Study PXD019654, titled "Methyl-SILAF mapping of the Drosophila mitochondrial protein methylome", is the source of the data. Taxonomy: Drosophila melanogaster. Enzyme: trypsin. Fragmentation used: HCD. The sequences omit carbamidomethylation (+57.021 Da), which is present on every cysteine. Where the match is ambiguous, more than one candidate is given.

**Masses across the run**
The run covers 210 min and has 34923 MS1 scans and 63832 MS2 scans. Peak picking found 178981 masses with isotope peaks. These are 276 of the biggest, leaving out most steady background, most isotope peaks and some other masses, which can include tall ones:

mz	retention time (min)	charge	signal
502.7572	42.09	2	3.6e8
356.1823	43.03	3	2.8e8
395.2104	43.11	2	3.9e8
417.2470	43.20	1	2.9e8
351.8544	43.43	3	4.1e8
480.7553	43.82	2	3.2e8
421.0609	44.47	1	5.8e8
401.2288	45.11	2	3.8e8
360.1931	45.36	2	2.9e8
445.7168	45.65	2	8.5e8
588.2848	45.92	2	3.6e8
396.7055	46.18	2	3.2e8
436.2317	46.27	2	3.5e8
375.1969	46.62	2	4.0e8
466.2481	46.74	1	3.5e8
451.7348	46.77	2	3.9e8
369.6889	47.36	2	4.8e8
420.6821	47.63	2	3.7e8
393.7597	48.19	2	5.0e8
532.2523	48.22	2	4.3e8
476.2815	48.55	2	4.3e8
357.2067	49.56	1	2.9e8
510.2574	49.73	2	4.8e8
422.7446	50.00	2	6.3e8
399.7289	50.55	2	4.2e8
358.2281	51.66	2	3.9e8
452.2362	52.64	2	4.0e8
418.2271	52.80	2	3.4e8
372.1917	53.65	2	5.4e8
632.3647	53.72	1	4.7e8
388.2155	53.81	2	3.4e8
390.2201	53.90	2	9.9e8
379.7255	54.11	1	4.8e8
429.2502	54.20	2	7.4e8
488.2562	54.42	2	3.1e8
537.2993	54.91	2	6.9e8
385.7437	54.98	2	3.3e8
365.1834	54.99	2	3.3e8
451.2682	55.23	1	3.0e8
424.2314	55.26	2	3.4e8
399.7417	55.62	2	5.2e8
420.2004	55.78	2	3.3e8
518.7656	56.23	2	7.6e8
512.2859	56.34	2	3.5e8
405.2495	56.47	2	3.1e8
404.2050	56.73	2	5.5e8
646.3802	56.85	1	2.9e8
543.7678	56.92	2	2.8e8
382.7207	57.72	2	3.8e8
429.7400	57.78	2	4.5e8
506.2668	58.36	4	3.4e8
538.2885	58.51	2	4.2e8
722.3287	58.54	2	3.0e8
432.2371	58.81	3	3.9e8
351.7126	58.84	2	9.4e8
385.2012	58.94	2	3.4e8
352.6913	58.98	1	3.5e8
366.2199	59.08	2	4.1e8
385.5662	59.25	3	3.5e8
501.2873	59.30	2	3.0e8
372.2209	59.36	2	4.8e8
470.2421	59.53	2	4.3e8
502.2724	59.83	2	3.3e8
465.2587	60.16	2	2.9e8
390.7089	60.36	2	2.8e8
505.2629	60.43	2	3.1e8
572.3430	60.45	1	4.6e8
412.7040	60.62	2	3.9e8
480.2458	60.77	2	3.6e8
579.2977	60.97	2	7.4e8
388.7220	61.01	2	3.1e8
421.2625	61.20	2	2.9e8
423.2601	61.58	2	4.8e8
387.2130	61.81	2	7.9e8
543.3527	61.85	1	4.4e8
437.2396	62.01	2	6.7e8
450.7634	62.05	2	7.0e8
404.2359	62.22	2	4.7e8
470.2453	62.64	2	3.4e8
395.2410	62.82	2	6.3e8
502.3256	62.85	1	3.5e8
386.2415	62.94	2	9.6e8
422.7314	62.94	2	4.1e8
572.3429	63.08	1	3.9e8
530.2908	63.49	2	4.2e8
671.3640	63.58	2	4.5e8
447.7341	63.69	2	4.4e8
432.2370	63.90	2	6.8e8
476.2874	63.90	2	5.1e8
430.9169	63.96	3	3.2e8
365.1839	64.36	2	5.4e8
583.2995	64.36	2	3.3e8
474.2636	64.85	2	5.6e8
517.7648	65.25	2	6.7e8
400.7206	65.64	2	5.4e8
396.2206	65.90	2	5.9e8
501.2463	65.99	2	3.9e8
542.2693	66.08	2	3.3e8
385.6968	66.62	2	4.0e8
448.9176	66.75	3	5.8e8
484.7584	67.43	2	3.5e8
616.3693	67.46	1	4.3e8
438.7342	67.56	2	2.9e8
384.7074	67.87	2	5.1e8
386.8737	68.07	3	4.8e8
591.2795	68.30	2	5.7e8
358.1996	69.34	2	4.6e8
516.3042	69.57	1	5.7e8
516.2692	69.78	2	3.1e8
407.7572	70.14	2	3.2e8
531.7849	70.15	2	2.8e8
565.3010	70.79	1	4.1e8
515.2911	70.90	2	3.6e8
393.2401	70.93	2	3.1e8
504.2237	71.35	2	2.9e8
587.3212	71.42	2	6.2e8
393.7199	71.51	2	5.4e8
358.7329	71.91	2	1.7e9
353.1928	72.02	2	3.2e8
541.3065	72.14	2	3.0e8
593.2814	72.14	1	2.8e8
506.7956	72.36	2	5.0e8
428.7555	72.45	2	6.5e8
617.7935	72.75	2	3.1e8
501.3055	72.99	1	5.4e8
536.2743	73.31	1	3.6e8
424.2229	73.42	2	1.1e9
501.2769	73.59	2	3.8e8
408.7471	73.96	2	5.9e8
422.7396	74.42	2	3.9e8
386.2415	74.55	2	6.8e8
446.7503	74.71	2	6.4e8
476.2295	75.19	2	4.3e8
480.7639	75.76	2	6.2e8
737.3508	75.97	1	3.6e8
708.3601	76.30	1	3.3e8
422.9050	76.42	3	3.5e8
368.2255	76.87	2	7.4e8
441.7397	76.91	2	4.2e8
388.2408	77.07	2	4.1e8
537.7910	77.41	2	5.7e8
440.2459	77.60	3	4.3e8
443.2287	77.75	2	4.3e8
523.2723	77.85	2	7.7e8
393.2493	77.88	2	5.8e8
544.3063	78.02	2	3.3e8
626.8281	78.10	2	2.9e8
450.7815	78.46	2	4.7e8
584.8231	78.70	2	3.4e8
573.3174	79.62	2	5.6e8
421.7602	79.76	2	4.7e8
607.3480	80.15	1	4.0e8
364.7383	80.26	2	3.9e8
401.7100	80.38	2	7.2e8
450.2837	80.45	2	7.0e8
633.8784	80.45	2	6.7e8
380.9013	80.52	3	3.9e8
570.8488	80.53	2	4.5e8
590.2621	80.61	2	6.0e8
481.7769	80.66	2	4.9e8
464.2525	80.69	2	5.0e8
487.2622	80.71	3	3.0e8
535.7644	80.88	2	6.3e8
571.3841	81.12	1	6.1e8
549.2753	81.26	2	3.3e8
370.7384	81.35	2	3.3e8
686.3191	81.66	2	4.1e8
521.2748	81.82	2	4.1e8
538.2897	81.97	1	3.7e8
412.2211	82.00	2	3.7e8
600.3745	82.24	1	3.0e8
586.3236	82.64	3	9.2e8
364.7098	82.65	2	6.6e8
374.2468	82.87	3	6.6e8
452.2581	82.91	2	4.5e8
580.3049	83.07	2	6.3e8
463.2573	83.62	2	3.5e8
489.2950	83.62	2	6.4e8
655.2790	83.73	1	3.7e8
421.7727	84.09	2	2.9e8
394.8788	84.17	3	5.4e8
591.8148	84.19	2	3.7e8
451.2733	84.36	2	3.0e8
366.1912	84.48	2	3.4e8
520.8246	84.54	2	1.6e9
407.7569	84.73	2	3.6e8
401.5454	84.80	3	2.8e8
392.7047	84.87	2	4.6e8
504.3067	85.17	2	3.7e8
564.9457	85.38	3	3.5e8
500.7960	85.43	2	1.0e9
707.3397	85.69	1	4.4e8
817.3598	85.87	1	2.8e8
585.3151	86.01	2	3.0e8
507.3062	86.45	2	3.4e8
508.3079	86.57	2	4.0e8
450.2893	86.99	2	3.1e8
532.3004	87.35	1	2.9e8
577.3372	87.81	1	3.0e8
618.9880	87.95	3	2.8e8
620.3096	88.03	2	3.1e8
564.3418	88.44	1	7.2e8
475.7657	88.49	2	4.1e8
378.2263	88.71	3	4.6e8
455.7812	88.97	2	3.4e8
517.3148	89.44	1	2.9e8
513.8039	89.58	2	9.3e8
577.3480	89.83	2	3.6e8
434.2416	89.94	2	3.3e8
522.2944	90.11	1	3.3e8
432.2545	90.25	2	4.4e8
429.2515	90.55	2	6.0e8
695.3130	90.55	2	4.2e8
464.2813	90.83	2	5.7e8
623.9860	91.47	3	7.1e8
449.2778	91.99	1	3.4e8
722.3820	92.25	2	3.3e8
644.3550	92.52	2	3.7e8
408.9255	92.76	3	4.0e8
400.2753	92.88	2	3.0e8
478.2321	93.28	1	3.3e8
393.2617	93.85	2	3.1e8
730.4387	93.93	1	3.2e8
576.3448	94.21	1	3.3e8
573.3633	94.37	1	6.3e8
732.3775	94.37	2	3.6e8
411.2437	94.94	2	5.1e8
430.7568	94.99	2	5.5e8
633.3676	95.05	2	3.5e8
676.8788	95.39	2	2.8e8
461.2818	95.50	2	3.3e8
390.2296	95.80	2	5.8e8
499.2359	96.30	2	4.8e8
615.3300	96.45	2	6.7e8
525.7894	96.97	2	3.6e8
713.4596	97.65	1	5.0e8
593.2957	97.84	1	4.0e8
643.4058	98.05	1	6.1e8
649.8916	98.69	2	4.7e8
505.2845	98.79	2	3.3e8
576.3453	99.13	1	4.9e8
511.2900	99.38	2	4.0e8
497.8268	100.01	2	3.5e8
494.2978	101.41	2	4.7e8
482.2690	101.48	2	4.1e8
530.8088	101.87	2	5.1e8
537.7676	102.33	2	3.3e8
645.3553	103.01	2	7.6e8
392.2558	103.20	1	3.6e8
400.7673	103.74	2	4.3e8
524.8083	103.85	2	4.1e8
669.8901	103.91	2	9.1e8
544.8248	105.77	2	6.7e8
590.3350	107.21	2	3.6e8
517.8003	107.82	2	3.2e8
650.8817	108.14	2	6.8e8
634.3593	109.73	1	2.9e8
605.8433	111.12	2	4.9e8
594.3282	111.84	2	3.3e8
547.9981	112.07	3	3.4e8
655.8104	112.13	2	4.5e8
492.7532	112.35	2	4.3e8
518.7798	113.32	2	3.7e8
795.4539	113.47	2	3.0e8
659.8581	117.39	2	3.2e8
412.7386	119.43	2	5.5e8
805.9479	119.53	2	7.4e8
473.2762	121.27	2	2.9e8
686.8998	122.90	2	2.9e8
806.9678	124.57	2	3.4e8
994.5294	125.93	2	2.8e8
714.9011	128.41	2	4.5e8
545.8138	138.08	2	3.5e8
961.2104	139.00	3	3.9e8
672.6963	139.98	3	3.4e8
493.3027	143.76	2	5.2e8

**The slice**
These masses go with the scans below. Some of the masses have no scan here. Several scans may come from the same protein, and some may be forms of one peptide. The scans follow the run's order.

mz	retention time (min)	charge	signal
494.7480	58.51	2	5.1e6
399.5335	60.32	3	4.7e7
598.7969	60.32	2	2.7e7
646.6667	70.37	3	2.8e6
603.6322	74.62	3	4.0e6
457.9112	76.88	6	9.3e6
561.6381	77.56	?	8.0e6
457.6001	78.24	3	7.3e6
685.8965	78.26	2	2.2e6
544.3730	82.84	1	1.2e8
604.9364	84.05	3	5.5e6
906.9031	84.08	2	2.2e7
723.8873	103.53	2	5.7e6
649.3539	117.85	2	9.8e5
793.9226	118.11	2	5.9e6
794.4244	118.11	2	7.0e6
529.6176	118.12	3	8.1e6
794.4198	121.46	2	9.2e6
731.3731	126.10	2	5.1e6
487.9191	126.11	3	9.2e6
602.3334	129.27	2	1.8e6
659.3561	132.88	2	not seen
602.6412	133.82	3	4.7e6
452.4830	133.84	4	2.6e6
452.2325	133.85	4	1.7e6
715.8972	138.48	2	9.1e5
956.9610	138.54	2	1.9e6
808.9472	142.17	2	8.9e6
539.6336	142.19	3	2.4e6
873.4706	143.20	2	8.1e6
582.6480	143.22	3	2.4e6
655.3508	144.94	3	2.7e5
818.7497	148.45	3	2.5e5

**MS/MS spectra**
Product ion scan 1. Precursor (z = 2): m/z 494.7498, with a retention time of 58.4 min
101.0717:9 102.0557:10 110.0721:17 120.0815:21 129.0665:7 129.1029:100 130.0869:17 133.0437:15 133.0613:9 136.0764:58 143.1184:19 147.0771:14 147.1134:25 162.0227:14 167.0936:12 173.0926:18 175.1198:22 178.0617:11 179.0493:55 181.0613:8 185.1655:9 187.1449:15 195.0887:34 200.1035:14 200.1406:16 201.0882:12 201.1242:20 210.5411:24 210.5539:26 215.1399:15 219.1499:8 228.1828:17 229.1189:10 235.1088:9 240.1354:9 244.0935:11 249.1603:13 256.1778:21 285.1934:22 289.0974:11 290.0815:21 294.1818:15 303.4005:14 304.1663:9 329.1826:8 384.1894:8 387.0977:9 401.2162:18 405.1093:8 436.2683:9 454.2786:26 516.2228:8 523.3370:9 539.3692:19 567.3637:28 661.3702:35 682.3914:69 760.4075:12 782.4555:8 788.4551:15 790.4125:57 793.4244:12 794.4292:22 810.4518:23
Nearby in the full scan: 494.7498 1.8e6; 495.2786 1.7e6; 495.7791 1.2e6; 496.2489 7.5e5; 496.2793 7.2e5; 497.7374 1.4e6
Fragment ions: 179.0493 -> y(1) +C; 256.1778 -> b(2) +RV; 454.2786 -> b(4) +PT; 567.3637 -> b(5) +I; 682.3914 -> b(6) +D; 810.4518 -> b(7) +Q; 289.0974 -> y(2)-H2O; 290.0815 -> y(2)-NH3; 405.1093 -> y(3)-NH3; 436.2683 -> b(4)-H2O; 793.4244 -> b(7)-NH3; 228.1828 -> a(2); 539.3692 -> a(5); 782.4555 -> a(7); 101.0717 -> immonium Q; 133.0437 -> immonium C(cam)
Best hit: RVPTIDQC
Certainty: 0.98
Source protein: NADH dehydrogenase [ubiquinone] 1 beta subcomplex subunit 10 (ND-PDSW, Q9VQR2)

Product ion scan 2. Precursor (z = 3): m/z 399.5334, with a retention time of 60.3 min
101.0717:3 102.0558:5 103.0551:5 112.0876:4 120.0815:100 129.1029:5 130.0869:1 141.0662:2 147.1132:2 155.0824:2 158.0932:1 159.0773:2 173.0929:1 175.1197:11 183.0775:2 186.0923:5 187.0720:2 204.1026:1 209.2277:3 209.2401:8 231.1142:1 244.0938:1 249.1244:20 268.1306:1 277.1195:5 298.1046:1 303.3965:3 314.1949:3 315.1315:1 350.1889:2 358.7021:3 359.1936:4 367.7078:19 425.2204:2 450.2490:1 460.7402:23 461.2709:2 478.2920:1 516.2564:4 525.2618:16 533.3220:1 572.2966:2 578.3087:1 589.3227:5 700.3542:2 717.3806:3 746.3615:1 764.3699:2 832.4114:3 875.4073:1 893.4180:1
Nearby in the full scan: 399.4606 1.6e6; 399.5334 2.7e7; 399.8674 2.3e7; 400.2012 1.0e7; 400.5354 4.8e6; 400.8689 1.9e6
Fragment ions: 175.1197 -> y(1) +R; 478.2920 -> y(3) +FR; 367.7078 -> y(5)++ +QQ; 425.2204 -> y(6)++ +D; 460.7402 -> y(7)++ +A; 525.2618 -> y(8)++ +E; 277.1195 -> b(2) +FE; 158.0932 -> y(1)-NH3; 314.1949 -> y(2)-NH3; 589.3227 -> y(4)-NH3; 717.3806 -> y(5)-NH3; 359.1936 -> y(5)-NH3++; 832.4114 -> y(6)-NH3; 516.2564 -> y(8)-H2O++; 249.1244 -> a(2); 159.0773 -> internal AD-CO; 187.0720 -> internal AD; 244.0938 -> internal DQ; 315.1315 -> internal ADQ; 101.0717 -> immonium Q; 102.0558 -> immonium E; 112.0876 -> immonium R-NH3; 120.0815 -> immonium F
Best hit: FEADQQFRR
Certainty: 0.99
Source protein: NADH dehydrogenase [ubiquinone] 1 beta subcomplex subunit 10 (ND-PDSW, Q9VQR2)

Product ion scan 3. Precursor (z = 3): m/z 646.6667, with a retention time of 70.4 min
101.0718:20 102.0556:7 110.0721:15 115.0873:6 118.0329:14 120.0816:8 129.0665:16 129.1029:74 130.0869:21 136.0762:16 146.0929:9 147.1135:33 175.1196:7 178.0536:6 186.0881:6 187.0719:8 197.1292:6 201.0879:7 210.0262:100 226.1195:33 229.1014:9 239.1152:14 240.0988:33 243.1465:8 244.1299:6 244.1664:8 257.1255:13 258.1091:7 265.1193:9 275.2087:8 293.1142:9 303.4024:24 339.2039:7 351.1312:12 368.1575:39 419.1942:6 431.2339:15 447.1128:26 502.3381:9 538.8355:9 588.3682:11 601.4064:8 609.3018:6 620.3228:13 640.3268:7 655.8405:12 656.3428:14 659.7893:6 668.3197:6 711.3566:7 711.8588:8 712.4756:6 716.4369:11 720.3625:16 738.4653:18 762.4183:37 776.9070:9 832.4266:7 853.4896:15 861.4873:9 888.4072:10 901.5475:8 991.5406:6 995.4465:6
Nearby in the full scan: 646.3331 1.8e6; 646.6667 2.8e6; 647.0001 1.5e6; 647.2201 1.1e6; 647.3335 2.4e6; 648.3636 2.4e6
Fragment ions: 147.1135 -> y(1) +K; 275.2087 -> y(2) +K; 502.3381 -> y(4) +LN; 601.4064 -> y(5) +V; 716.4369 -> y(6) +D; 853.4896 -> y(7) +H; 620.3228 -> y(11)++; 655.8405 -> y(12)++ +A; 720.3625 -> y(13)++ +E; 776.9070 -> y(14)++ +L; 257.1255 -> b(2) +QQ; 129.1029 -> y(1)-H2O; 130.0869 -> y(1)-NH3; 711.3566 -> y(13)-H2O++; 832.4266 -> y(15)-NH3++; 239.1152 -> b(2)-H2O; 240.0988 -> b(2)-NH3; 368.1575 -> b(3)-NH3; 609.3018 -> b(5)-H2O; 995.4465 -> b(9)-H2O; 659.7893 -> b(12)-H2O++; 101.0718 -> a(1); 640.3268 -> precursor-H2O+++; 258.1091 -> internal EAG; 102.0556 -> immonium E; 110.0721 -> immonium H; 656.3428 -> y(12)++ isotope; 711.8588 -> y(13)-H2O++ isotope
Best hit: QQQLEAGEEAHDVLNKK picked at isotope +1
Certainty: 0.99
Source protein: Large ribosomal subunit protein mL43 (mRpL43, Q9W1L1)

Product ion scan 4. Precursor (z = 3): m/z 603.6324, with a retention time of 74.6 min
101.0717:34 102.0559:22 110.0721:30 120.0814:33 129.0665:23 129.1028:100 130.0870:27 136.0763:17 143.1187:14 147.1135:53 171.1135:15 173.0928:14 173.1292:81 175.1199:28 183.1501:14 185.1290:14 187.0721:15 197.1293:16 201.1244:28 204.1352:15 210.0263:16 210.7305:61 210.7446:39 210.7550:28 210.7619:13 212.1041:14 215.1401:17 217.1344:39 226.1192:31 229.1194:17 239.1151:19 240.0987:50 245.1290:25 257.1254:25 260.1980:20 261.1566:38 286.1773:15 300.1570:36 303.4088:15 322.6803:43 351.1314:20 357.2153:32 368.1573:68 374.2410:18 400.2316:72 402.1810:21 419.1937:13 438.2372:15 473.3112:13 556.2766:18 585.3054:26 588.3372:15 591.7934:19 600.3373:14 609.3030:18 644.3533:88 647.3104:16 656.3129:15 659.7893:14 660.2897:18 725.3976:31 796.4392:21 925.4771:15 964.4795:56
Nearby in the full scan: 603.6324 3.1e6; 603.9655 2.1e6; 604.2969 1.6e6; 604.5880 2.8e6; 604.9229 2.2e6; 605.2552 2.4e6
Fragment ions: 147.1135 -> y(1) +K; 261.1566 -> y(2) +N; 374.2410 -> y(3) +L; 473.3112 -> y(4) +V; 588.3372 -> y(5) +D; 725.3976 -> y(6) +H; 796.4392 -> y(7) +A; 925.4771 -> y(8) +E; 556.2766 -> y(10)++ +GE; 591.7934 -> y(11)++ +A; 656.3129 -> y(12)++ +E; 257.1254 -> b(2) +QQ; 129.1028 -> y(1)-H2O; 130.0870 -> y(1)-NH3; 357.2153 -> y(3)-NH3; 647.3104 -> y(12)-H2O++; 239.1151 -> b(2)-H2O; 240.0987 -> b(2)-NH3; 368.1573 -> b(3)-NH3; 609.3030 -> b(5)-H2O; 659.7893 -> b(12)-H2O++; 101.0717 -> a(1); 102.0559 -> immonium E; 110.0721 -> immonium H; 660.2897 -> b(12)-H2O++ isotope
Best hit: QQQLEAGEEAHDVLNK
Certainty: 0.99
Source protein: Large ribosomal subunit protein mL43 (mRpL43, Q9W1L1)

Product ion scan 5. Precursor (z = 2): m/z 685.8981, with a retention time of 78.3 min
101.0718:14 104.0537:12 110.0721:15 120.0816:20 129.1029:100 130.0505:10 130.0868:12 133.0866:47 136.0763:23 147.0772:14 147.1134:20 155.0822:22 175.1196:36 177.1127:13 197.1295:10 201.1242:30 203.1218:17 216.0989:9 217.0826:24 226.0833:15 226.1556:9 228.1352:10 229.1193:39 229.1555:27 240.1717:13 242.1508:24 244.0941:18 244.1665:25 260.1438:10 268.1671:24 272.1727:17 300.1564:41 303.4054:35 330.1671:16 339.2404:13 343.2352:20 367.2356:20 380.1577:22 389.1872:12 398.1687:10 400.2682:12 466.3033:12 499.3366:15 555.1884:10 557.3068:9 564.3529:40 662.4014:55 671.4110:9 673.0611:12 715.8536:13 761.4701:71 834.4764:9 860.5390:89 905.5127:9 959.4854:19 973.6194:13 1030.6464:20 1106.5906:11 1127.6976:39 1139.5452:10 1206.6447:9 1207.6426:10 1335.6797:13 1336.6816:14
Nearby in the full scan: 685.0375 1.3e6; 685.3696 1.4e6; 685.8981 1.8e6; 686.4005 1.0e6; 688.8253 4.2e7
Fragment ions: 175.1196 -> y(1) +R; 272.1727 -> y(2) +P; 400.2682 -> y(3) +K; 499.3366 -> y(4) +V; 662.4014 -> y(5) +Y; 761.4701 -> y(6) +V; 860.5390 -> y(7) +V; 973.6194 -> y(8) +I; 1030.6464 -> y(9) +G; 1127.6976 -> y(10) +P; 564.3529 -> y(10)++; 244.0941 -> b(2) +EN; 398.1687 -> b(4) +PG; 226.0833 -> b(2)-H2O; 380.1577 -> b(4)-H2O; 216.0989 -> a(2); 268.1671 -> internal PGI; 367.2356 -> internal PGIV; 466.3033 -> internal PGIVV; 136.0763 -> immonium Y
Best hit: ENPGIVVYVKPR
Certainty: 0.99
Source protein: Large ribosomal subunit protein mL43 (mRpL43, Q9W1L1)

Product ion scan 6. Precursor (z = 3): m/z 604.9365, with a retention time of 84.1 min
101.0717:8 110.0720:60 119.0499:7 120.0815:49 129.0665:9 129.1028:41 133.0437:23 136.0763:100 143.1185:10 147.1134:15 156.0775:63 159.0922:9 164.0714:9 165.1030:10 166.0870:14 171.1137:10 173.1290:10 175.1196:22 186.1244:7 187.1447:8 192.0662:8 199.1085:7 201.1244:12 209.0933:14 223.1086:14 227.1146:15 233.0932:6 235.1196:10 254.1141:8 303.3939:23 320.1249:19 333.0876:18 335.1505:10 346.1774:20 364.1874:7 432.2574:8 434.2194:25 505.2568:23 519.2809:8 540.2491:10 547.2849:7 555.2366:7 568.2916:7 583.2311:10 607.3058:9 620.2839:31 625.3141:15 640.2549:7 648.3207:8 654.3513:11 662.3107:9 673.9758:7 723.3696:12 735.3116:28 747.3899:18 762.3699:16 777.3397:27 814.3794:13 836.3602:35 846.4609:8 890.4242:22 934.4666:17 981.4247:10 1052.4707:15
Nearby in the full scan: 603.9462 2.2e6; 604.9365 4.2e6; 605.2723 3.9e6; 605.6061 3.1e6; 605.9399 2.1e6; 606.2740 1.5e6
Fragment ions: 175.1196 -> y(1) +R; 335.1505 -> y(2) +C; 434.2194 -> y(3) +V; 505.2568 -> y(4) +A; 620.2839 -> y(5) +D; 735.3116 -> y(6) +D; 836.3602 -> y(7) +T; 654.3513 -> b(6); 814.3794 -> b(7) +C; 101.0717 -> immonium Q; 133.0437 -> immonium C(cam); 136.0763 -> immonium Y
Best hit: VPTIDQCYTDDAVCR
Certainty: 0.99
Source protein: NADH dehydrogenase [ubiquinone] 1 beta subcomplex subunit 10 (ND-PDSW, Q9VQR2)

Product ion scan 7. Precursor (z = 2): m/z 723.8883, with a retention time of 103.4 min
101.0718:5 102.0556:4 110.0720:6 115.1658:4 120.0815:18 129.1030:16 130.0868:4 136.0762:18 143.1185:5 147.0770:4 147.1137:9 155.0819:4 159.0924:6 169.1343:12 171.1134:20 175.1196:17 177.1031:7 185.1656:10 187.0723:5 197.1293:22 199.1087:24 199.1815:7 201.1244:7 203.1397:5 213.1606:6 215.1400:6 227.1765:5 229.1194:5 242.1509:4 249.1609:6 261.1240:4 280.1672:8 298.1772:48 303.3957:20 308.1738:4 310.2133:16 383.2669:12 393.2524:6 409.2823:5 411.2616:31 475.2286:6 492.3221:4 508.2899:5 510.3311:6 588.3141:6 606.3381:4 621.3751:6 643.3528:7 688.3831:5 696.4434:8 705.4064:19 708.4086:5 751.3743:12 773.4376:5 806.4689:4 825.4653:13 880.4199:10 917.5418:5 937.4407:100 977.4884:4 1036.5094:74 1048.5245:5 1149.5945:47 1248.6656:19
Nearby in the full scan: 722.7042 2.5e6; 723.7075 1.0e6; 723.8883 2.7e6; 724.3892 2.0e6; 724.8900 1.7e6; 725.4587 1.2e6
Fragment ions: 175.1196 -> y(1) +R; 475.2286 -> y(4) +NGE; 588.3141 -> y(5) +L; 751.3743 -> y(6) +Y; 880.4199 -> y(7) +E; 937.4407 -> y(8) +G; 1036.5094 -> y(9) +V; 1149.5945 -> y(10) +L; 1248.6656 -> y(11) +V; 199.1087 -> b(2) +TP; 298.1772 -> b(3) +V; 411.2616 -> b(4) +L; 510.3311 -> b(5) +V; 280.1672 -> b(3)-H2O; 393.2524 -> b(4)-H2O; 492.3221 -> b(5)-H2O; 171.1134 -> a(2); 383.2669 -> a(4); 169.1343 -> internal PV-CO; 185.1656 -> internal VL-CO; 187.0723 -> internal GE; 197.1293 -> internal PV; 213.1606 -> internal VL; 310.2133 -> internal PVL; 409.2823 -> internal PVLV; 102.0556 -> immonium E; 136.0762 -> immonium Y
Best hit: TPVLVGEYLNGER
Certainty: 0.99
Source protein: Large ribosomal subunit protein mL43 (mRpL43, Q9W1L1)

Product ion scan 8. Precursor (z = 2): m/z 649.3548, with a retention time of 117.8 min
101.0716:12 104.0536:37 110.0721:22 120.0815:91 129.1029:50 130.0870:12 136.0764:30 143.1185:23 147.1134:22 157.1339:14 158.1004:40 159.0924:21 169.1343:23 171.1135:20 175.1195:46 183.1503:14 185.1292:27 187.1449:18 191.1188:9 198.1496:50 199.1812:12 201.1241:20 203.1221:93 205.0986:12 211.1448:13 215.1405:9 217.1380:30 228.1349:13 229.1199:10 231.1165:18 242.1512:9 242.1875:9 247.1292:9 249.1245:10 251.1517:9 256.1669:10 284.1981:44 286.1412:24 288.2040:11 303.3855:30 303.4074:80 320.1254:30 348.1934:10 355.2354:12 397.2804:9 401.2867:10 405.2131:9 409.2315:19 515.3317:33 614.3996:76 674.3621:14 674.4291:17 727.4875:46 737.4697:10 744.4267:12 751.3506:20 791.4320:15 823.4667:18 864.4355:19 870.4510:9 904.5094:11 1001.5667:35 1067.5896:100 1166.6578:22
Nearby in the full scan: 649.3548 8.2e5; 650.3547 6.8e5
Fragment ions: 175.1195 -> y(1) +R; 288.2040 -> y(2) +L; 401.2867 -> y(3) +I; 515.3317 -> y(4) +N; 614.3996 -> y(5) +V; 727.4875 -> y(6) +I; 1067.5896 -> y(9) +D[Dehydrated]NE; 1166.6578 -> y(10) +V; 231.1165 -> b(2) +MV; 203.1221 -> a(2); 104.0536 -> immonium M
Best hit: MVD[Dehydrated]NEIVNILR
Certainty: 0.60
Competing matches: MVDNE[Dehydrated]IVNILR (0.30)
Source protein: NADH dehydrogenase [ubiquinone] 1 beta subcomplex subunit 10 (ND-PDSW, Q9VQR2)

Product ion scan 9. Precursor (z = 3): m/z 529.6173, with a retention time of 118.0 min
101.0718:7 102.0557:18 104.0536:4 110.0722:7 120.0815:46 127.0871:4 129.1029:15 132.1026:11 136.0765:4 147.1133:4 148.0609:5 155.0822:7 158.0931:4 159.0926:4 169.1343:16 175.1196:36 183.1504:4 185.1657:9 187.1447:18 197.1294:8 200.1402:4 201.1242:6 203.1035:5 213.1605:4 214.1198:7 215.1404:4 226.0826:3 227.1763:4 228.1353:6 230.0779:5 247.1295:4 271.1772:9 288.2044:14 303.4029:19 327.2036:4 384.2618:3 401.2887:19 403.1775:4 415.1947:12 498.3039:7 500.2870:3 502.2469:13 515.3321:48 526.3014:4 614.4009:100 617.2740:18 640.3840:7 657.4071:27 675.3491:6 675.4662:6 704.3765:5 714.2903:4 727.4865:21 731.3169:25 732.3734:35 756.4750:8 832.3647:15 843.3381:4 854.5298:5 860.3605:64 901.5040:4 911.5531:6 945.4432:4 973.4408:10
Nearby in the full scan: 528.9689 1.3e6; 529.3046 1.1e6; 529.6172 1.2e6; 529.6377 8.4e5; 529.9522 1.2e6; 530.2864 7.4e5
Fragment ions: 175.1196 -> y(1) +R; 288.2044 -> y(2) +L; 401.2887 -> y(3) +I; 515.3321 -> y(4) +N; 614.4009 -> y(5) +V; 727.4865 -> y(6) +I; 403.1775 -> b(3) +DRM; 502.2469 -> b(4) +V; 617.2740 -> b(5) +D; 731.3169 -> b(6) +N; 860.3605 -> b(7) +E; 973.4408 -> b(8) +I; 158.0931 -> y(1)-NH3; 271.1772 -> y(2)-NH3; 384.2618 -> y(3)-NH3; 498.3039 -> y(4)-NH3; 714.2903 -> b(6)-NH3; 843.3381 -> b(7)-NH3; 832.3647 -> a(7); 945.4432 -> a(8); 185.1657 -> internal IV-CO; 200.1402 -> internal NI-CO; 213.1605 -> internal IV; 214.1198 -> internal VN; 227.1763 -> internal IL; 228.1353 -> internal NI; 230.0779 -> internal DN; 327.2036 -> internal IVN; 102.0557 -> immonium E; 104.0536 -> immonium M
Best hit: DRMVDNEIVNILR
Certainty: 0.99
Source protein: NADH dehydrogenase [ubiquinone] 1 beta subcomplex subunit 10 (ND-PDSW, Q9VQR2)

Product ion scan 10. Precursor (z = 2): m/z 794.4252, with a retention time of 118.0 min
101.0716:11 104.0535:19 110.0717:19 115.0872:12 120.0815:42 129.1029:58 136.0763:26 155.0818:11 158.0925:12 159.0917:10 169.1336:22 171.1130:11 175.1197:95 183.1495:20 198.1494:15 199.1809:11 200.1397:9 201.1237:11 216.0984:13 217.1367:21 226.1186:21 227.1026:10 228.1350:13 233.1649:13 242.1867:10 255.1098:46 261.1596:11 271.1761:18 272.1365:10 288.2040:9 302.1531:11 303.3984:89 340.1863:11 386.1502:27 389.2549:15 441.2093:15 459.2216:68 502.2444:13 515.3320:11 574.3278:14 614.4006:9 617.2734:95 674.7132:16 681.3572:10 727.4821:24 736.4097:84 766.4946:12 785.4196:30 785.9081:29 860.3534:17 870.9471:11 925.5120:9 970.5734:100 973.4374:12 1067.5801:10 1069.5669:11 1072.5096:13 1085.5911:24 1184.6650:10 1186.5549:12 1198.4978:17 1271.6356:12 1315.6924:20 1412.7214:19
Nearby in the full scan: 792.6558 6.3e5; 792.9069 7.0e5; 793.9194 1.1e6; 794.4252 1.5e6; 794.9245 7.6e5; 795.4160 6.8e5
Fragment ions: 175.1197 -> y(1) +R; 288.2040 -> y(2) +L; 515.3320 -> y(4) +NI; 614.4006 -> y(5) +V; 727.4821 -> y(6) +I; 970.5734 -> y(8) +NE; 1085.5911 -> y(9) +D; 1184.6650 -> y(10) +V; 1315.6924 -> y(11) +M; 736.4097 -> y(12)++ +R; 272.1365 -> b(2) +DR; 502.2444 -> b(4) +MV; 617.2734 -> b(5) +D; 860.3534 -> b(7) +NE; 973.4374 -> b(8) +I; 1072.5096 -> b(9) +V; 1186.5549 -> b(10) +N; 1412.7214 -> b(12) +IL; 158.0925 -> y(1)-NH3; 271.1761 -> y(2)-NH3; 1067.5801 -> y(9)-H2O; 255.1098 -> b(2)-NH3; 386.1502 -> b(3)-NH3; 200.1397 -> internal NI-CO; 228.1350 -> internal NI; 104.0535 -> immonium M
Best hit: DRMVDNEIVNILR picked at isotope +1
Certainty: 0.99
Source protein: NADH dehydrogenase [ubiquinone] 1 beta subcomplex subunit 10 (ND-PDSW, Q9VQR2)

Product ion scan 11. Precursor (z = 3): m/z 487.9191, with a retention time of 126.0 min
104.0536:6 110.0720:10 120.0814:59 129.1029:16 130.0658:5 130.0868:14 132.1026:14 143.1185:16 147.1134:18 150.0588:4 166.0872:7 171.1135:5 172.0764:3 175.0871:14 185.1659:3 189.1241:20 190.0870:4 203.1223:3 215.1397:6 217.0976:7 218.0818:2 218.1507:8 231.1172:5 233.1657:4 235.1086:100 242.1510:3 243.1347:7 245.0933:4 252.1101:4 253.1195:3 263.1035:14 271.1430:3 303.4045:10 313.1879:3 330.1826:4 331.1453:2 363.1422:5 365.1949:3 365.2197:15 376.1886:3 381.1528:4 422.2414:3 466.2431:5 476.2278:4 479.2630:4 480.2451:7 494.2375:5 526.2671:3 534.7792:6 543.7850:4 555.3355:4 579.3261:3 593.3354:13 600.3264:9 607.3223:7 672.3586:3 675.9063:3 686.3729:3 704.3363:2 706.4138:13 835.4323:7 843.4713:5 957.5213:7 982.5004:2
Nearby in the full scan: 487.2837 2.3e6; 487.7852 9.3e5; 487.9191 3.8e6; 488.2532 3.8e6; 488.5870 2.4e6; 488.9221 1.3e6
Fragment ions: 147.1134 -> y(1) +K; 218.1507 -> y(2) +A; 365.2197 -> y(3) +F; 480.2451 -> y(4) +D; 593.3354 -> y(5) +L; 706.4138 -> y(6) +L; 843.4713 -> y(7) +H; 422.2414 -> y(7)++; 957.5213 -> y(8) +N; 479.2630 -> y(8)++; 543.7850 -> y(9)++ +E; 600.3264 -> y(10)++ +I; 263.1035 -> b(2) +DF; 376.1886 -> b(3) +I; 982.5004 -> b(8); 129.1029 -> y(1)-H2O; 130.0868 -> y(1)-NH3; 534.7792 -> y(9)-H2O++; 245.0933 -> b(2)-H2O; 235.1086 -> a(2); 215.1397 -> internal IE-CO; 243.1347 -> internal IE; 252.1101 -> internal NH; 363.1422 -> internal ENH-H2O; 365.1949 -> internal NHL; 381.1528 -> internal ENH; 494.2375 -> internal IENH; 110.0720 -> immonium H; 120.0814 -> immonium F
Best hit: DFIENHLLDFAK
Certainty: 0.99
Source protein: Large ribosomal subunit protein mL43 (mRpL43, Q9W1L1)

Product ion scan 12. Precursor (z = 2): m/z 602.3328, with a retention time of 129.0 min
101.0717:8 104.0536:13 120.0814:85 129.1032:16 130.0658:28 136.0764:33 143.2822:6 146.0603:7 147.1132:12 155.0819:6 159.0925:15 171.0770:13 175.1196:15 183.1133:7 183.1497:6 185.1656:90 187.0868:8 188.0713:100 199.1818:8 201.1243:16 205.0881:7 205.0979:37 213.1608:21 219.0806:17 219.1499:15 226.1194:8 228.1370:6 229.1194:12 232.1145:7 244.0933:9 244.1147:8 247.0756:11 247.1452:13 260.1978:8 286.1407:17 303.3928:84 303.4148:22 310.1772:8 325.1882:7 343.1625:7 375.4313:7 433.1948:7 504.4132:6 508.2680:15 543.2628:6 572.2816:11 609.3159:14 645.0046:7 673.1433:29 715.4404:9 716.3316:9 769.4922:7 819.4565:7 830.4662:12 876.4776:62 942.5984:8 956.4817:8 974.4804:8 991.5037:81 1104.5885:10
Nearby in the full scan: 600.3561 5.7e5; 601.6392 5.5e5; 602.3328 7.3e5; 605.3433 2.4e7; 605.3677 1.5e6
Fragment ions: 175.1196 -> y(1) +R; 508.2680 -> y(3) +WF; 609.3159 -> y(4) +T; 819.4565 -> y(6) +PI; 876.4776 -> y(7) +G; 991.5037 -> y(8) +D; 1104.5885 -> y(9) +I; 213.1608 -> b(2) +VI; 974.4804 -> y(8)-NH3; 310.1772 -> b(3)-H2O; 185.1656 -> a(2); 286.1407 -> internal IDG; 120.0814 -> immonium F; 159.0925 -> immonium W
Best hit: VIDGPITWFR
Certainty: 0.99
Source protein: NADH dehydrogenase [ubiquinone] 1 beta subcomplex subunit 10 (ND-PDSW, Q9VQR2)

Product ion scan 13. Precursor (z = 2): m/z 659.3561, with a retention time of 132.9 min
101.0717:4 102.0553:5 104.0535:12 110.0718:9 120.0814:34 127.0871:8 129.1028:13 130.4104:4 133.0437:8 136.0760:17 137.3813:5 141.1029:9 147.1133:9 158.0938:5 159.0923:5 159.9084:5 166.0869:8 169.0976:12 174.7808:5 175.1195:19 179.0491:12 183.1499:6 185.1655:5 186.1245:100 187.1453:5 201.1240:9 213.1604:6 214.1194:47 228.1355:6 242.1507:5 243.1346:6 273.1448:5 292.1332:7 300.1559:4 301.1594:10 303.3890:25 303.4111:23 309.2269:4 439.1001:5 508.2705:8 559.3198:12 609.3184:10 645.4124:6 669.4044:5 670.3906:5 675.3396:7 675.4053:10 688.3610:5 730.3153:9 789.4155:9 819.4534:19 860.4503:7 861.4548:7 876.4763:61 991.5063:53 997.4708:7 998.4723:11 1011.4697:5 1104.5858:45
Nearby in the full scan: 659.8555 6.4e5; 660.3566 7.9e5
Relative to scan 12, this peptide measures about 114.05 Da heavier. The peaks in common include that scan's y(1), y(3), y(4), y(6), y(7), y(8) and y(9).
Fragment ions: 175.1195 -> y(1) +R; 508.2705 -> y(3) +WF; 609.3184 -> y(4) +T; 819.4534 -> y(6) +PI; 876.4763 -> y(7) +G; 991.5063 -> y(8) +D; 1104.5858 -> y(9) +I; 214.1194 -> b(2) +NV; 158.0938 -> y(1)-NH3; 186.1245 -> a(2); 185.1655 -> internal VI-CO; 213.1604 -> internal VI; 120.0814 -> immonium F; 159.0923 -> immonium W
Best hit: NVIDGPITWFR
Certainty: 0.99
Source protein: NADH dehydrogenase [ubiquinone] 1 beta subcomplex subunit 10 (ND-PDSW, Q9VQR2)

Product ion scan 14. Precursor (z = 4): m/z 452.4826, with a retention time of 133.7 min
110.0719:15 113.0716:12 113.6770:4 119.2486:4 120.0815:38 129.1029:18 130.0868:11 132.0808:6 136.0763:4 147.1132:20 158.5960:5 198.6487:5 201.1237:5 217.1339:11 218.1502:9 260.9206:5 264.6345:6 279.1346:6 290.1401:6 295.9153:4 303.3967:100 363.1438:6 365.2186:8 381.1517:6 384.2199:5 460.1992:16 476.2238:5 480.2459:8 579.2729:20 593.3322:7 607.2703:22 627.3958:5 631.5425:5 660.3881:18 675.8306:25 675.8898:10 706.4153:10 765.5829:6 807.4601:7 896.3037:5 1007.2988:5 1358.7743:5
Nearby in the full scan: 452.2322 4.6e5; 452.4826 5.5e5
Fragment ions: 147.1132 -> y(1) +K; 218.1502 -> y(2) +A; 365.2186 -> y(3) +F; 480.2459 -> y(4) +D; 593.3322 -> y(5) +L; 706.4153 -> y(6) +L; 460.1992 -> b(4); 607.2703 -> b(5) +F; 129.1029 -> y(1)-H2O; 130.0868 -> y(1)-NH3; 201.1237 -> y(2)-NH3; 579.2729 -> a(5); 363.1438 -> internal ENH-H2O; 381.1517 -> internal ENH; 110.0719 -> immonium H; 120.0815 -> immonium F
Best hit: GMRDFIENHLLDFAK picked at isotope +1
Certainty: 0.98
Source protein: Large ribosomal subunit protein mL43 (mRpL43, Q9W1L1)

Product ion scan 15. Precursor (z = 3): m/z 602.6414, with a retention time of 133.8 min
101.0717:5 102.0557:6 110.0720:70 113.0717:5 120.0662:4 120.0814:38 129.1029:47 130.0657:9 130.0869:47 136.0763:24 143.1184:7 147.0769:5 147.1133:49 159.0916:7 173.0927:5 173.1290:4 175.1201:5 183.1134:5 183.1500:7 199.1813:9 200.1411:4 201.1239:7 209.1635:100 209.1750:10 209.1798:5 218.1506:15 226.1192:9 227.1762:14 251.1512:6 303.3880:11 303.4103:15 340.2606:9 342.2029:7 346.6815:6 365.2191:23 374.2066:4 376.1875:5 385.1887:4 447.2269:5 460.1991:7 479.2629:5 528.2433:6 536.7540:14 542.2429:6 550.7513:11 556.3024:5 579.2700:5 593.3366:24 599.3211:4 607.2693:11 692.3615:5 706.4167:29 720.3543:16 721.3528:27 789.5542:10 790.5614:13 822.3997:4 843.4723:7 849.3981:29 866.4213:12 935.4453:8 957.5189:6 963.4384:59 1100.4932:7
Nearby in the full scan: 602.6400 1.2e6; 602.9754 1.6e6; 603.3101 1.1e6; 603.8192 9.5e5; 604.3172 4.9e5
Compared with scan 11, this peptide measures about 344.17 Da heavier. The peaks in common include scan 11's y(1), y(2), y(3), y(5), y(6), y(7), y(8) and y(8)++. Shifted by that mass: that scan's b(2) to 607.2693 (b(5) here), b(3) to 720.3543 (b(6) here).
Fragment ions: 147.1133 -> y(1) +K; 218.1506 -> y(2) +A; 365.2191 -> y(3) +F; 183.1134 -> y(3)++; 593.3366 -> y(5) +LD; 706.4167 -> y(6) +L; 843.4723 -> y(7) +H; 957.5189 -> y(8) +N; 479.2629 -> y(8)++; 460.1991 -> b(4); 607.2693 -> b(5) +F; 720.3543 -> b(6) +I; 849.3981 -> b(7) +E; 963.4384 -> b(8) +N; 1100.4932 -> b(9) +H; 550.7513 -> b(9)++; 721.3528 -> b(12)++ +LLD; 129.1029 -> y(1)-H2O; 130.0869 -> y(1)-NH3; 200.1411 -> y(2)-H2O; 201.1239 -> y(2)-NH3; 542.2429 -> b(9)-NH3++; 579.2700 -> a(5); 692.3615 -> a(6); 935.4453 -> a(8); 199.1813 -> internal LL-CO; 227.1762 -> internal LL; 251.1512 -> internal HL; 342.2029 -> internal LLD; 376.1875 -> internal DFI; 447.2269 -> internal LDFA; 102.0557 -> immonium E; 110.0720 -> immonium H; 120.0814 -> immonium F
Best hit: GMRDFIENHLLDFAK
Certainty: 0.99
Source protein: Large ribosomal subunit protein mL43 (mRpL43, Q9W1L1)

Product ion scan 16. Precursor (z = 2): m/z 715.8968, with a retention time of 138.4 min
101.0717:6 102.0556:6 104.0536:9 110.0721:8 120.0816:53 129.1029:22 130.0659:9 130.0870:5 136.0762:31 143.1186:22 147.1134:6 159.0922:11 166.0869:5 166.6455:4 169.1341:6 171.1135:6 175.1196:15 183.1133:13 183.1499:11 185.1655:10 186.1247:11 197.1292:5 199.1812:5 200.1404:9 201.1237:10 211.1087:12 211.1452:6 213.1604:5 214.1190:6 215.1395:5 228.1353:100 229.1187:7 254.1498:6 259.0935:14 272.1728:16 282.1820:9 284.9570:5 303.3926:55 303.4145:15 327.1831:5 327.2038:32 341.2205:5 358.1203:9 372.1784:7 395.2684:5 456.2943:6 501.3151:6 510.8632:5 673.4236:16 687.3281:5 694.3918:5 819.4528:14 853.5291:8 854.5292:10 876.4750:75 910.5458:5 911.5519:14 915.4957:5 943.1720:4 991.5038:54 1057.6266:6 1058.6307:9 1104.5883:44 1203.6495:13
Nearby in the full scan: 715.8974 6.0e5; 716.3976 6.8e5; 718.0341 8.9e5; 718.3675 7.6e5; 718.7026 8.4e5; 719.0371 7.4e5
Relative to scan 13, the neutral mass is about 113.08 Da heavier. The peaks in common include scan 13's y(1), y(6), y(7), y(8) and y(9). Moved by the same mass: scan 13's b(2) to 327.2038 (b(3) here).
Fragment ions: 175.1196 -> y(1) +R; 819.4528 -> y(6); 876.4750 -> y(7) +G; 991.5038 -> y(8) +D; 1104.5883 -> y(9) +I; 1203.6495 -> y(10) +V; 228.1353 -> b(2) +LN; 327.2038 -> b(3) +V; 211.1087 -> b(2)-NH3; 200.1404 -> a(2); 183.1499 -> internal PI-CO; 185.1655 -> internal VI-CO; 186.1247 -> internal NV-CO; 197.1292 -> internal IT-H2O; 201.1237 -> internal ID-CO; 211.1452 -> internal PI; 213.1604 -> internal VI; 214.1190 -> internal NV; 215.1395 -> internal IT; 229.1187 -> internal ID; 120.0816 -> immonium F; 159.0922 -> immonium W
Best hit: LNVIDGPITWFR
Certainty: 0.99
Source protein: NADH dehydrogenase [ubiquinone] 1 beta subcomplex subunit 10 (ND-PDSW, Q9VQR2)

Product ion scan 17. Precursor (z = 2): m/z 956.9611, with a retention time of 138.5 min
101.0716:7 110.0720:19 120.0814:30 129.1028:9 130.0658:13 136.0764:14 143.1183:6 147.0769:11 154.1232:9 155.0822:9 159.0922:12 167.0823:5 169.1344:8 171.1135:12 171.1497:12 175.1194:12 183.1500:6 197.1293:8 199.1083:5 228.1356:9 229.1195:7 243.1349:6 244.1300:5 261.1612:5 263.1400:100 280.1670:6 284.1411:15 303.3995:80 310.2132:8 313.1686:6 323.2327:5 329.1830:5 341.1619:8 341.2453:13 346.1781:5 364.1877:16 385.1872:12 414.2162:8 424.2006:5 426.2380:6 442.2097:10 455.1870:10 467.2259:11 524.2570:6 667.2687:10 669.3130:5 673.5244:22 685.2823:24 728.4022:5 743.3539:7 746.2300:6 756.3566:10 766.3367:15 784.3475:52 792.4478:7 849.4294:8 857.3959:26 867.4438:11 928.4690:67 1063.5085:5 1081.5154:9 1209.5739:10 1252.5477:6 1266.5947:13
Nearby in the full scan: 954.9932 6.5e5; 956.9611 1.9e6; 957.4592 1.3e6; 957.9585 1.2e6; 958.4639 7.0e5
Fragment ions: 263.1400 -> y(2) +PF; 364.1877 -> y(3) +T; 455.1870 -> b(3) +MWH; 685.2823 -> b(5) +TE; 784.3475 -> b(6) +V; 1081.5154 -> b(9) +PSI; 1209.5739 -> b(10) +Q; 1266.5947 -> b(11) +G; 346.1781 -> y(3)-H2O; 667.2687 -> b(5)-H2O; 766.3367 -> b(6)-H2O; 1063.5085 -> b(9)-H2O; 756.3566 -> a(6); 155.0822 -> internal GP; 169.1344 -> internal VP-CO; 171.1135 -> internal TP-CO; 197.1293 -> internal VP; 199.1083 -> internal TP; 229.1195 -> internal EV; 284.1411 -> internal PW; 329.1830 -> internal SIQ; 341.1619 -> internal GPW; 385.1872 -> internal PWT; 426.2380 -> internal PSIQ; 442.2097 -> internal GPWT; 467.2259 -> internal HTEV; 101.0716 -> immonium Q; 110.0720 -> immonium H; 120.0814 -> immonium F; 159.0922 -> immonium W
Best hit: MWHTEVPSIQGPWTPF
Certainty: 0.99
Source protein: Large ribosomal subunit protein mL43 (mRpL43, Q9W1L1)

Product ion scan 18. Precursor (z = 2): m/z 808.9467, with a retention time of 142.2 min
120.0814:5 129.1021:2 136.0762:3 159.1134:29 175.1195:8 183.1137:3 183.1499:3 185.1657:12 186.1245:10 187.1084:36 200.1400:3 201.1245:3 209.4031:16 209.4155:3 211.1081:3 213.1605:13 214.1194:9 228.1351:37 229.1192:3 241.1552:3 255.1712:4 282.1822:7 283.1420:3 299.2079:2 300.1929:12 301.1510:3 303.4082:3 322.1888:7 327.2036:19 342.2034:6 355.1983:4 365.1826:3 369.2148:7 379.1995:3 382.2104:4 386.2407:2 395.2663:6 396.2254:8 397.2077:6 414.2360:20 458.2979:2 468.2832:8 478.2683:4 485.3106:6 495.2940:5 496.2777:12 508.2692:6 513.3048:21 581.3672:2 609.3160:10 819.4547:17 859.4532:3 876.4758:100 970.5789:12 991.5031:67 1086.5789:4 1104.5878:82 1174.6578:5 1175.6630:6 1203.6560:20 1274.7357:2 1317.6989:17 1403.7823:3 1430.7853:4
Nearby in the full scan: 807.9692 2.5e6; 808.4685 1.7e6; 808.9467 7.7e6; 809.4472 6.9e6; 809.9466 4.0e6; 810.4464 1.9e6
Relative to scan 16, the neutral mass is about 186.10 Da heavier. The peaks in common include scan 16's y(1), y(6), y(7), y(8), y(9) and y(10). Shifted by that mass: that scan's b(2) to 414.2360 (b(4) here), b(3) to 513.3048 (b(5) here).
Fragment ions: 175.1195 -> y(1) +R; 322.1888 -> y(2) +F; 508.2692 -> y(3) +W; 609.3160 -> y(4) +T; 819.4547 -> y(6) +PI; 876.4758 -> y(7) +G; 991.5031 -> y(8) +D; 1104.5878 -> y(9) +I; 1203.6560 -> y(10) +V; 1317.6989 -> y(11) +N; 1430.7853 -> y(12) +L; 187.1084 -> b(2) +SV; 300.1929 -> b(3) +L; 414.2360 -> b(4) +N; 513.3048 -> b(5) +V; 859.4532 -> y(7)-NH3; 1086.5789 -> y(9)-H2O; 282.1822 -> b(3)-H2O; 396.2254 -> b(4)-H2O; 397.2077 -> b(4)-NH3; 495.2940 -> b(5)-H2O; 496.2777 -> b(5)-NH3; 159.1134 -> a(2); 386.2407 -> a(4); 485.3106 -> a(5); 185.1657 -> internal VL-CO; 186.1245 -> internal NV-CO; 200.1400 -> internal LN-CO; 201.1245 -> internal ID-CO; 213.1605 -> internal VL; 214.1194 -> internal NV; 228.1351 -> internal LN; 229.1192 -> internal ID; 327.2036 -> internal VLN; 369.2148 -> internal GPIT; 120.0814 -> immonium F
Best hit: SVLNVIDGPITWFR
Certainty: 0.99
Source protein: NADH dehydrogenase [ubiquinone] 1 beta subcomplex subunit 10 (ND-PDSW, Q9VQR2)

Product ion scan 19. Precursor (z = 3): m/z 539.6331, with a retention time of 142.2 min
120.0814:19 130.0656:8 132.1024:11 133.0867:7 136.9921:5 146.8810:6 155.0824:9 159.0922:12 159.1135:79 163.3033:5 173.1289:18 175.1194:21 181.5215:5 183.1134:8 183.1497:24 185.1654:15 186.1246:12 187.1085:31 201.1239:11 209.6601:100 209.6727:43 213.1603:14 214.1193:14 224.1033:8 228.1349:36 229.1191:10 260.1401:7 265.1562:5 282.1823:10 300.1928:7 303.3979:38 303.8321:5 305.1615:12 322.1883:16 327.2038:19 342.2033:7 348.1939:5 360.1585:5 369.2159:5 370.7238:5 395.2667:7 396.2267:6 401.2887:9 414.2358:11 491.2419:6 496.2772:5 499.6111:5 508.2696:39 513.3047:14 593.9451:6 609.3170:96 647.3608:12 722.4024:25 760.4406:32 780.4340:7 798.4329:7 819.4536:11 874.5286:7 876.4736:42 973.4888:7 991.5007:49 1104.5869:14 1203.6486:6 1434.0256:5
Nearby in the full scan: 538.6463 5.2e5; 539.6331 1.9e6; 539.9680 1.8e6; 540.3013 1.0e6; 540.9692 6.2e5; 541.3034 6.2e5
The same neutral mass as scan 18, at another charge and at about the same time. The peaks in common include that scan's y(2), y(3), y(4), y(6), y(7), y(8), y(9) and y(10).
Fragment ions: 175.1194 -> y(1) +R; 322.1883 -> y(2) +F; 508.2696 -> y(3) +W; 609.3170 -> y(4) +T; 305.1615 -> y(4)++; 722.4024 -> y(5) +I; 819.4536 -> y(6) +P; 876.4736 -> y(7) +G; 991.5007 -> y(8) +D; 1104.5869 -> y(9) +I; 1203.6486 -> y(10) +V; 187.1085 -> b(2) +SV; 300.1928 -> b(3) +L; 414.2358 -> b(4) +N; 513.3047 -> b(5) +V; 798.4329 -> b(8) +IDG; 491.2419 -> y(3)-NH3; 973.4888 -> y(8)-H2O; 282.1823 -> b(3)-H2O; 396.2267 -> b(4)-H2O; 496.2772 -> b(5)-NH3; 780.4340 -> b(8)-H2O; 159.1135 -> a(2); 155.0824 -> internal GP; 185.1654 -> internal VL-CO; 186.1246 -> internal NV-CO; 201.1239 -> internal ID-CO; 213.1603 -> internal VL; 214.1193 -> internal NV; 228.1349 -> internal LN; 229.1191 -> internal ID; 327.2038 -> internal VLN; 369.2159 -> internal GPIT; 120.0814 -> immonium F; 159.0922 -> immonium W
Best hit: SVLNVIDGPITWFR
Certainty: 0.99
Source protein: NADH dehydrogenase [ubiquinone] 1 beta subcomplex subunit 10 (ND-PDSW, Q9VQR2)

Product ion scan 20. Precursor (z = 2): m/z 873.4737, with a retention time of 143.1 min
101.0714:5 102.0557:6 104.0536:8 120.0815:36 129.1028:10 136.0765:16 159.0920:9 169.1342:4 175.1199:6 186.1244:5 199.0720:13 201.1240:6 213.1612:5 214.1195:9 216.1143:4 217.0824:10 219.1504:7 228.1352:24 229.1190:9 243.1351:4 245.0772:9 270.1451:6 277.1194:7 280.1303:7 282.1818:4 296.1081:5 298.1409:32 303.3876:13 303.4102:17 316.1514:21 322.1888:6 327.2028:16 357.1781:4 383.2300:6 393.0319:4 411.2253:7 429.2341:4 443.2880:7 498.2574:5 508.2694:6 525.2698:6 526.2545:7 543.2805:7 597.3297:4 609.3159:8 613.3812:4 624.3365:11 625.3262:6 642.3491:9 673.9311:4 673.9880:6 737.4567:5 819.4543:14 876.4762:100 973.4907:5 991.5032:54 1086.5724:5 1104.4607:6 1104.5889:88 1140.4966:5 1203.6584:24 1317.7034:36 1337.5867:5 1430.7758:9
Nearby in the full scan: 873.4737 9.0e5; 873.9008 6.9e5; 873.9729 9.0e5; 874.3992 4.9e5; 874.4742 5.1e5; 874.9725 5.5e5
Against scan 18, this peptide measures about 129.05 Da heavier. Recurring here: that scan's y(4), y(6), y(7), y(8), y(9), y(10), y(11) and y(12). Moved by the same mass: that scan's b(4) to 543.2805 (b(5) here), b(5) to 642.3491 (b(6) here).
Fragment ions: 175.1199 -> y(1) +R; 322.1888 -> y(2) +F; 508.2694 -> y(3) +W; 609.3159 -> y(4) +T; 819.4543 -> y(6) +PI; 876.4762 -> y(7) +G; 991.5032 -> y(8) +D; 1104.5889 -> y(9) +I; 1203.6584 -> y(10) +V; 1317.7034 -> y(11) +N; 1430.7758 -> y(12) +L; 217.0824 -> b(2) +ES; 316.1514 -> b(3) +V; 429.2341 -> b(4) +L; 543.2805 -> b(5) +N; 642.3491 -> b(6) +V; 973.4907 -> y(8)-H2O; 1086.5724 -> y(9)-H2O; 199.0720 -> b(2)-H2O; 298.1409 -> b(3)-H2O; 411.2253 -> b(4)-H2O; 525.2698 -> b(5)-H2O; 526.2545 -> b(5)-NH3; 624.3365 -> b(6)-H2O; 625.3262 -> b(6)-NH3; 102.0557 -> a(1); 186.1244 -> internal NV-CO; 201.1240 -> internal ID-CO; 213.1612 -> internal VL; 214.1195 -> internal NV; 228.1352 -> internal LN; 229.1190 -> internal ID; 327.2028 -> internal VLN; 120.0815 -> immonium F; 159.0920 -> immonium W
Best hit: ESVLNVIDGPITWFR
Certainty: 0.90
Source protein: NADH dehydrogenase [ubiquinone] 1 beta subcomplex subunit 10 (ND-PDSW, Q9VQR2)

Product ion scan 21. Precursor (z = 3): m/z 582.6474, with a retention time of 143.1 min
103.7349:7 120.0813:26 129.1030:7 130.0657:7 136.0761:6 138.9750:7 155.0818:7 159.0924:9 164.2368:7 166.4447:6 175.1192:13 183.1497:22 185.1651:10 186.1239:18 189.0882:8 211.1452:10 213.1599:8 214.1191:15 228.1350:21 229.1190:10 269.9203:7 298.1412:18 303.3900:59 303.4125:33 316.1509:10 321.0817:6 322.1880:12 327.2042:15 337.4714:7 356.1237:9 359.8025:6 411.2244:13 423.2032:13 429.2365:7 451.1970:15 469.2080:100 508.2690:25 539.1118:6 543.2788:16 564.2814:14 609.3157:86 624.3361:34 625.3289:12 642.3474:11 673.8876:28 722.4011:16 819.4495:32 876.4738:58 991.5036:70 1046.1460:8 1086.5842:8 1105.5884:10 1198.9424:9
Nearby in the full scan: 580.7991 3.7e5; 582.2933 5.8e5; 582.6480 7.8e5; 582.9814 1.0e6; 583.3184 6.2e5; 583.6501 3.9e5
Same neutral mass as scan 20, in a different charge state and at about the same time. The peaks in common include that scan's b(6), y(1), y(2), y(3), y(4), y(6), y(7) and y(8).
Fragment ions: 175.1192 -> y(1) +R; 322.1880 -> y(2) +F; 508.2690 -> y(3) +W; 609.3157 -> y(4) +T; 722.4011 -> y(5) +I; 819.4495 -> y(6) +P; 876.4738 -> y(7) +G; 991.5036 -> y(8) +D; 316.1509 -> b(3) +ESV; 429.2365 -> b(4) +L; 543.2788 -> b(5) +N; 642.3474 -> b(6) +V; 1086.5842 -> y(9)-H2O; 298.1412 -> b(3)-H2O; 411.2244 -> b(4)-H2O; 624.3361 -> b(6)-H2O; 189.0882 -> a(2); 155.0818 -> internal GP; 183.1497 -> internal PI-CO; 185.1651 -> internal VL-CO; 186.1239 -> internal NV-CO; 211.1452 -> internal PI; 213.1599 -> internal VL; 214.1191 -> internal NV; 228.1350 -> internal LN; 229.1190 -> internal ID; 327.2042 -> internal VLN; 120.0813 -> immonium F; 159.0924 -> immonium W
Best hit: ESVLNVIDGPITWFR
Certainty: 0.99
Source protein: NADH dehydrogenase [ubiquinone] 1 beta subcomplex subunit 10 (ND-PDSW, Q9VQR2)

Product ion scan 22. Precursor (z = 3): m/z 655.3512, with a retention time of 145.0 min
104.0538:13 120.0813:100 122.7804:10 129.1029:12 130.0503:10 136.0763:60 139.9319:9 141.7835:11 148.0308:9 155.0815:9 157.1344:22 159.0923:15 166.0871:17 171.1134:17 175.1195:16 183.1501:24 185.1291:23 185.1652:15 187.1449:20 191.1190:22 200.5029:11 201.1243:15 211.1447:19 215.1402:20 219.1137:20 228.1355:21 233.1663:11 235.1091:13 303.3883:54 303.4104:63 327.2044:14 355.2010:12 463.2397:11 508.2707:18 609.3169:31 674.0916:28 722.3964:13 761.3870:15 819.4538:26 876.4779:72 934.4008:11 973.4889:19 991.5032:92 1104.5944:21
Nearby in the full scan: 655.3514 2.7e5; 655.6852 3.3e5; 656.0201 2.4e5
Relative to scan 20, the neutral mass is about 218.10 Da heavier. Recurring here: scan 20's y(1), y(3), y(4), y(6), y(7), y(8) and y(9). Moved by the same mass: that scan's b(5) to 761.3870 (b(7) here).
Fragment ions: 175.1195 -> y(1) +R; 508.2707 -> y(3) +WF; 609.3169 -> y(4) +T; 722.3964 -> y(5) +I; 819.4538 -> y(6) +P; 876.4779 -> y(7) +G; 991.5032 -> y(8) +D; 1104.5944 -> y(9) +I; 219.1137 -> b(2) +FA; 761.3870 -> b(7); 973.4889 -> y(8)-H2O; 191.1190 -> a(2); 155.0815 -> internal GP; 183.1501 -> internal PI-CO; 187.1449 -> internal IT-CO; 211.1447 -> internal PI; 215.1402 -> internal IT; 228.1355 -> internal LN; 327.2044 -> internal VLN; 120.0813 -> immonium F; 159.0923 -> immonium W
Best hit: FAESVLNVIDGPITWFR
Certainty: 0.99
Source protein: NADH dehydrogenase [ubiquinone] 1 beta subcomplex subunit 10 (ND-PDSW, Q9VQR2)

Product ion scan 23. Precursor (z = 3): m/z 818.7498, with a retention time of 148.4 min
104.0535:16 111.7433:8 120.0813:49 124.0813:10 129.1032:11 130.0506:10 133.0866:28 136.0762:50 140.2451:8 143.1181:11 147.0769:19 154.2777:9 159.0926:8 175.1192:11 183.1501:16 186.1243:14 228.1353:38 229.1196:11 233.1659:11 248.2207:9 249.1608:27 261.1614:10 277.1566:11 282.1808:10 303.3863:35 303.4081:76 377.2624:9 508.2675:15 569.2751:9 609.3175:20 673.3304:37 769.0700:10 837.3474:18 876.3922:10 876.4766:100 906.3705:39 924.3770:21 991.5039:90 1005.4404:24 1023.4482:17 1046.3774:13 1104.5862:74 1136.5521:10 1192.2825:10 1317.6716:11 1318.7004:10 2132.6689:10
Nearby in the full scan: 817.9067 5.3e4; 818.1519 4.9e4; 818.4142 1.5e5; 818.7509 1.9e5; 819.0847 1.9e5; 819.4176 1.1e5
Fragment ions: 175.1192 -> y(1) +R; 508.2675 -> y(3) +WF; 609.3175 -> y(4) +T; 876.4766 -> y(7) +GPI; 991.5039 -> y(8) +D; 1104.5862 -> y(9) +I; 837.3474 -> b(8); 924.3770 -> b(9) +S; 1023.4482 -> b(10) +V; 906.3705 -> b(9)-H2O; 1005.4404 -> b(10)-H2O; 228.1353 -> internal LN; 229.1196 -> internal ID; 104.0535 -> immonium M; 120.0813 -> immonium F; 159.0926 -> immonium W
Best hit: SPM[Oxidation]ASFAESVLNVIDGPITWFR picked at isotope +1
Certainty: 0.90
Source protein: NADH dehydrogenase [ubiquinone] 1 beta subcomplex subunit 10 (ND-PDSW, Q9VQR2)

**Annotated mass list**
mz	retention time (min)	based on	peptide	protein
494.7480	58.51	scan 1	RVPTIDQC	ND-PDSW
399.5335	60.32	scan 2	FEADQQFRR	ND-PDSW
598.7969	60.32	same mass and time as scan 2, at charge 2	FEADQQFRR	ND-PDSW
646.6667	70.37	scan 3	QQQLEAGEEAHDVLNKK picked at isotope +1	mRpL43
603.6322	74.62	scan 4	QQQLEAGEEAHDVLNK	mRpL43
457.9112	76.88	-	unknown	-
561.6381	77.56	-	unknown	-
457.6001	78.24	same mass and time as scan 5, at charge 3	ENPGIVVYVKPR	mRpL43
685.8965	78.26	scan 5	ENPGIVVYVKPR	mRpL43
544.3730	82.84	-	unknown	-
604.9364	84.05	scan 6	VPTIDQCYTDDAVCR	ND-PDSW
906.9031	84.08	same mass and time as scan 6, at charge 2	VPTIDQCYTDDAVCR	ND-PDSW
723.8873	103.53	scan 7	TPVLVGEYLNGER	mRpL43
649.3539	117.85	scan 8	MVD[Dehydrated]NEIVNILR (site uncertain)	ND-PDSW
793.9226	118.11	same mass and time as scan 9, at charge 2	DRMVDNEIVNILR	ND-PDSW
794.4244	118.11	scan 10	DRMVDNEIVNILR picked at isotope +1	ND-PDSW
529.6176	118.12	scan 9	DRMVDNEIVNILR	ND-PDSW
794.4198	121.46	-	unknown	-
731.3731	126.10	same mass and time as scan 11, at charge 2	DFIENHLLDFAK	mRpL43
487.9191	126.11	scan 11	DFIENHLLDFAK	mRpL43
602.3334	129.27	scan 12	VIDGPITWFR	ND-PDSW
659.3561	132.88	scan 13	NVIDGPITWFR	ND-PDSW
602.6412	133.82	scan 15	GMRDFIENHLLDFAK	mRpL43
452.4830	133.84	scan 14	GMRDFIENHLLDFAK picked at isotope +1	mRpL43
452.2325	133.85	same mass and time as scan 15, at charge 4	GMRDFIENHLLDFAK	mRpL43
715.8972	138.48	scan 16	LNVIDGPITWFR	ND-PDSW
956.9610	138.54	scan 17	MWHTEVPSIQGPWTPF	mRpL43
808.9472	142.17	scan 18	SVLNVIDGPITWFR	ND-PDSW
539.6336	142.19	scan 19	SVLNVIDGPITWFR	ND-PDSW
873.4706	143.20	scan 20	ESVLNVIDGPITWFR	ND-PDSW
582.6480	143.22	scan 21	ESVLNVIDGPITWFR	ND-PDSW
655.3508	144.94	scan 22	FAESVLNVIDGPITWFR	ND-PDSW
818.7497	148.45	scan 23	SPM[Oxidation]ASFAESVLNVIDGPITWFR picked at isotope +1	ND-PDSW

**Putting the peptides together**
- Scans 1, 2, 6, 8, 9, 10, 12, 13, 16, 18, 19, 20, 21, 22 and 23: 12 peptides of NADH dehydrogenase [ubiquinone] 1 beta subcomplex subunit 10 (ND-PDSW, Q9VQR2). These scans cover residues 6-27 and 47-84 of its 159 residues.
- Scans 3, 4, 5, 7, 11, 14, 15 and 17: 7 peptides of Large ribosomal subunit protein mL43 (mRpL43, Q9W1L1). These scans cover residues 44-70, 74-86, 121-136 and 173-189 of its 192 residues.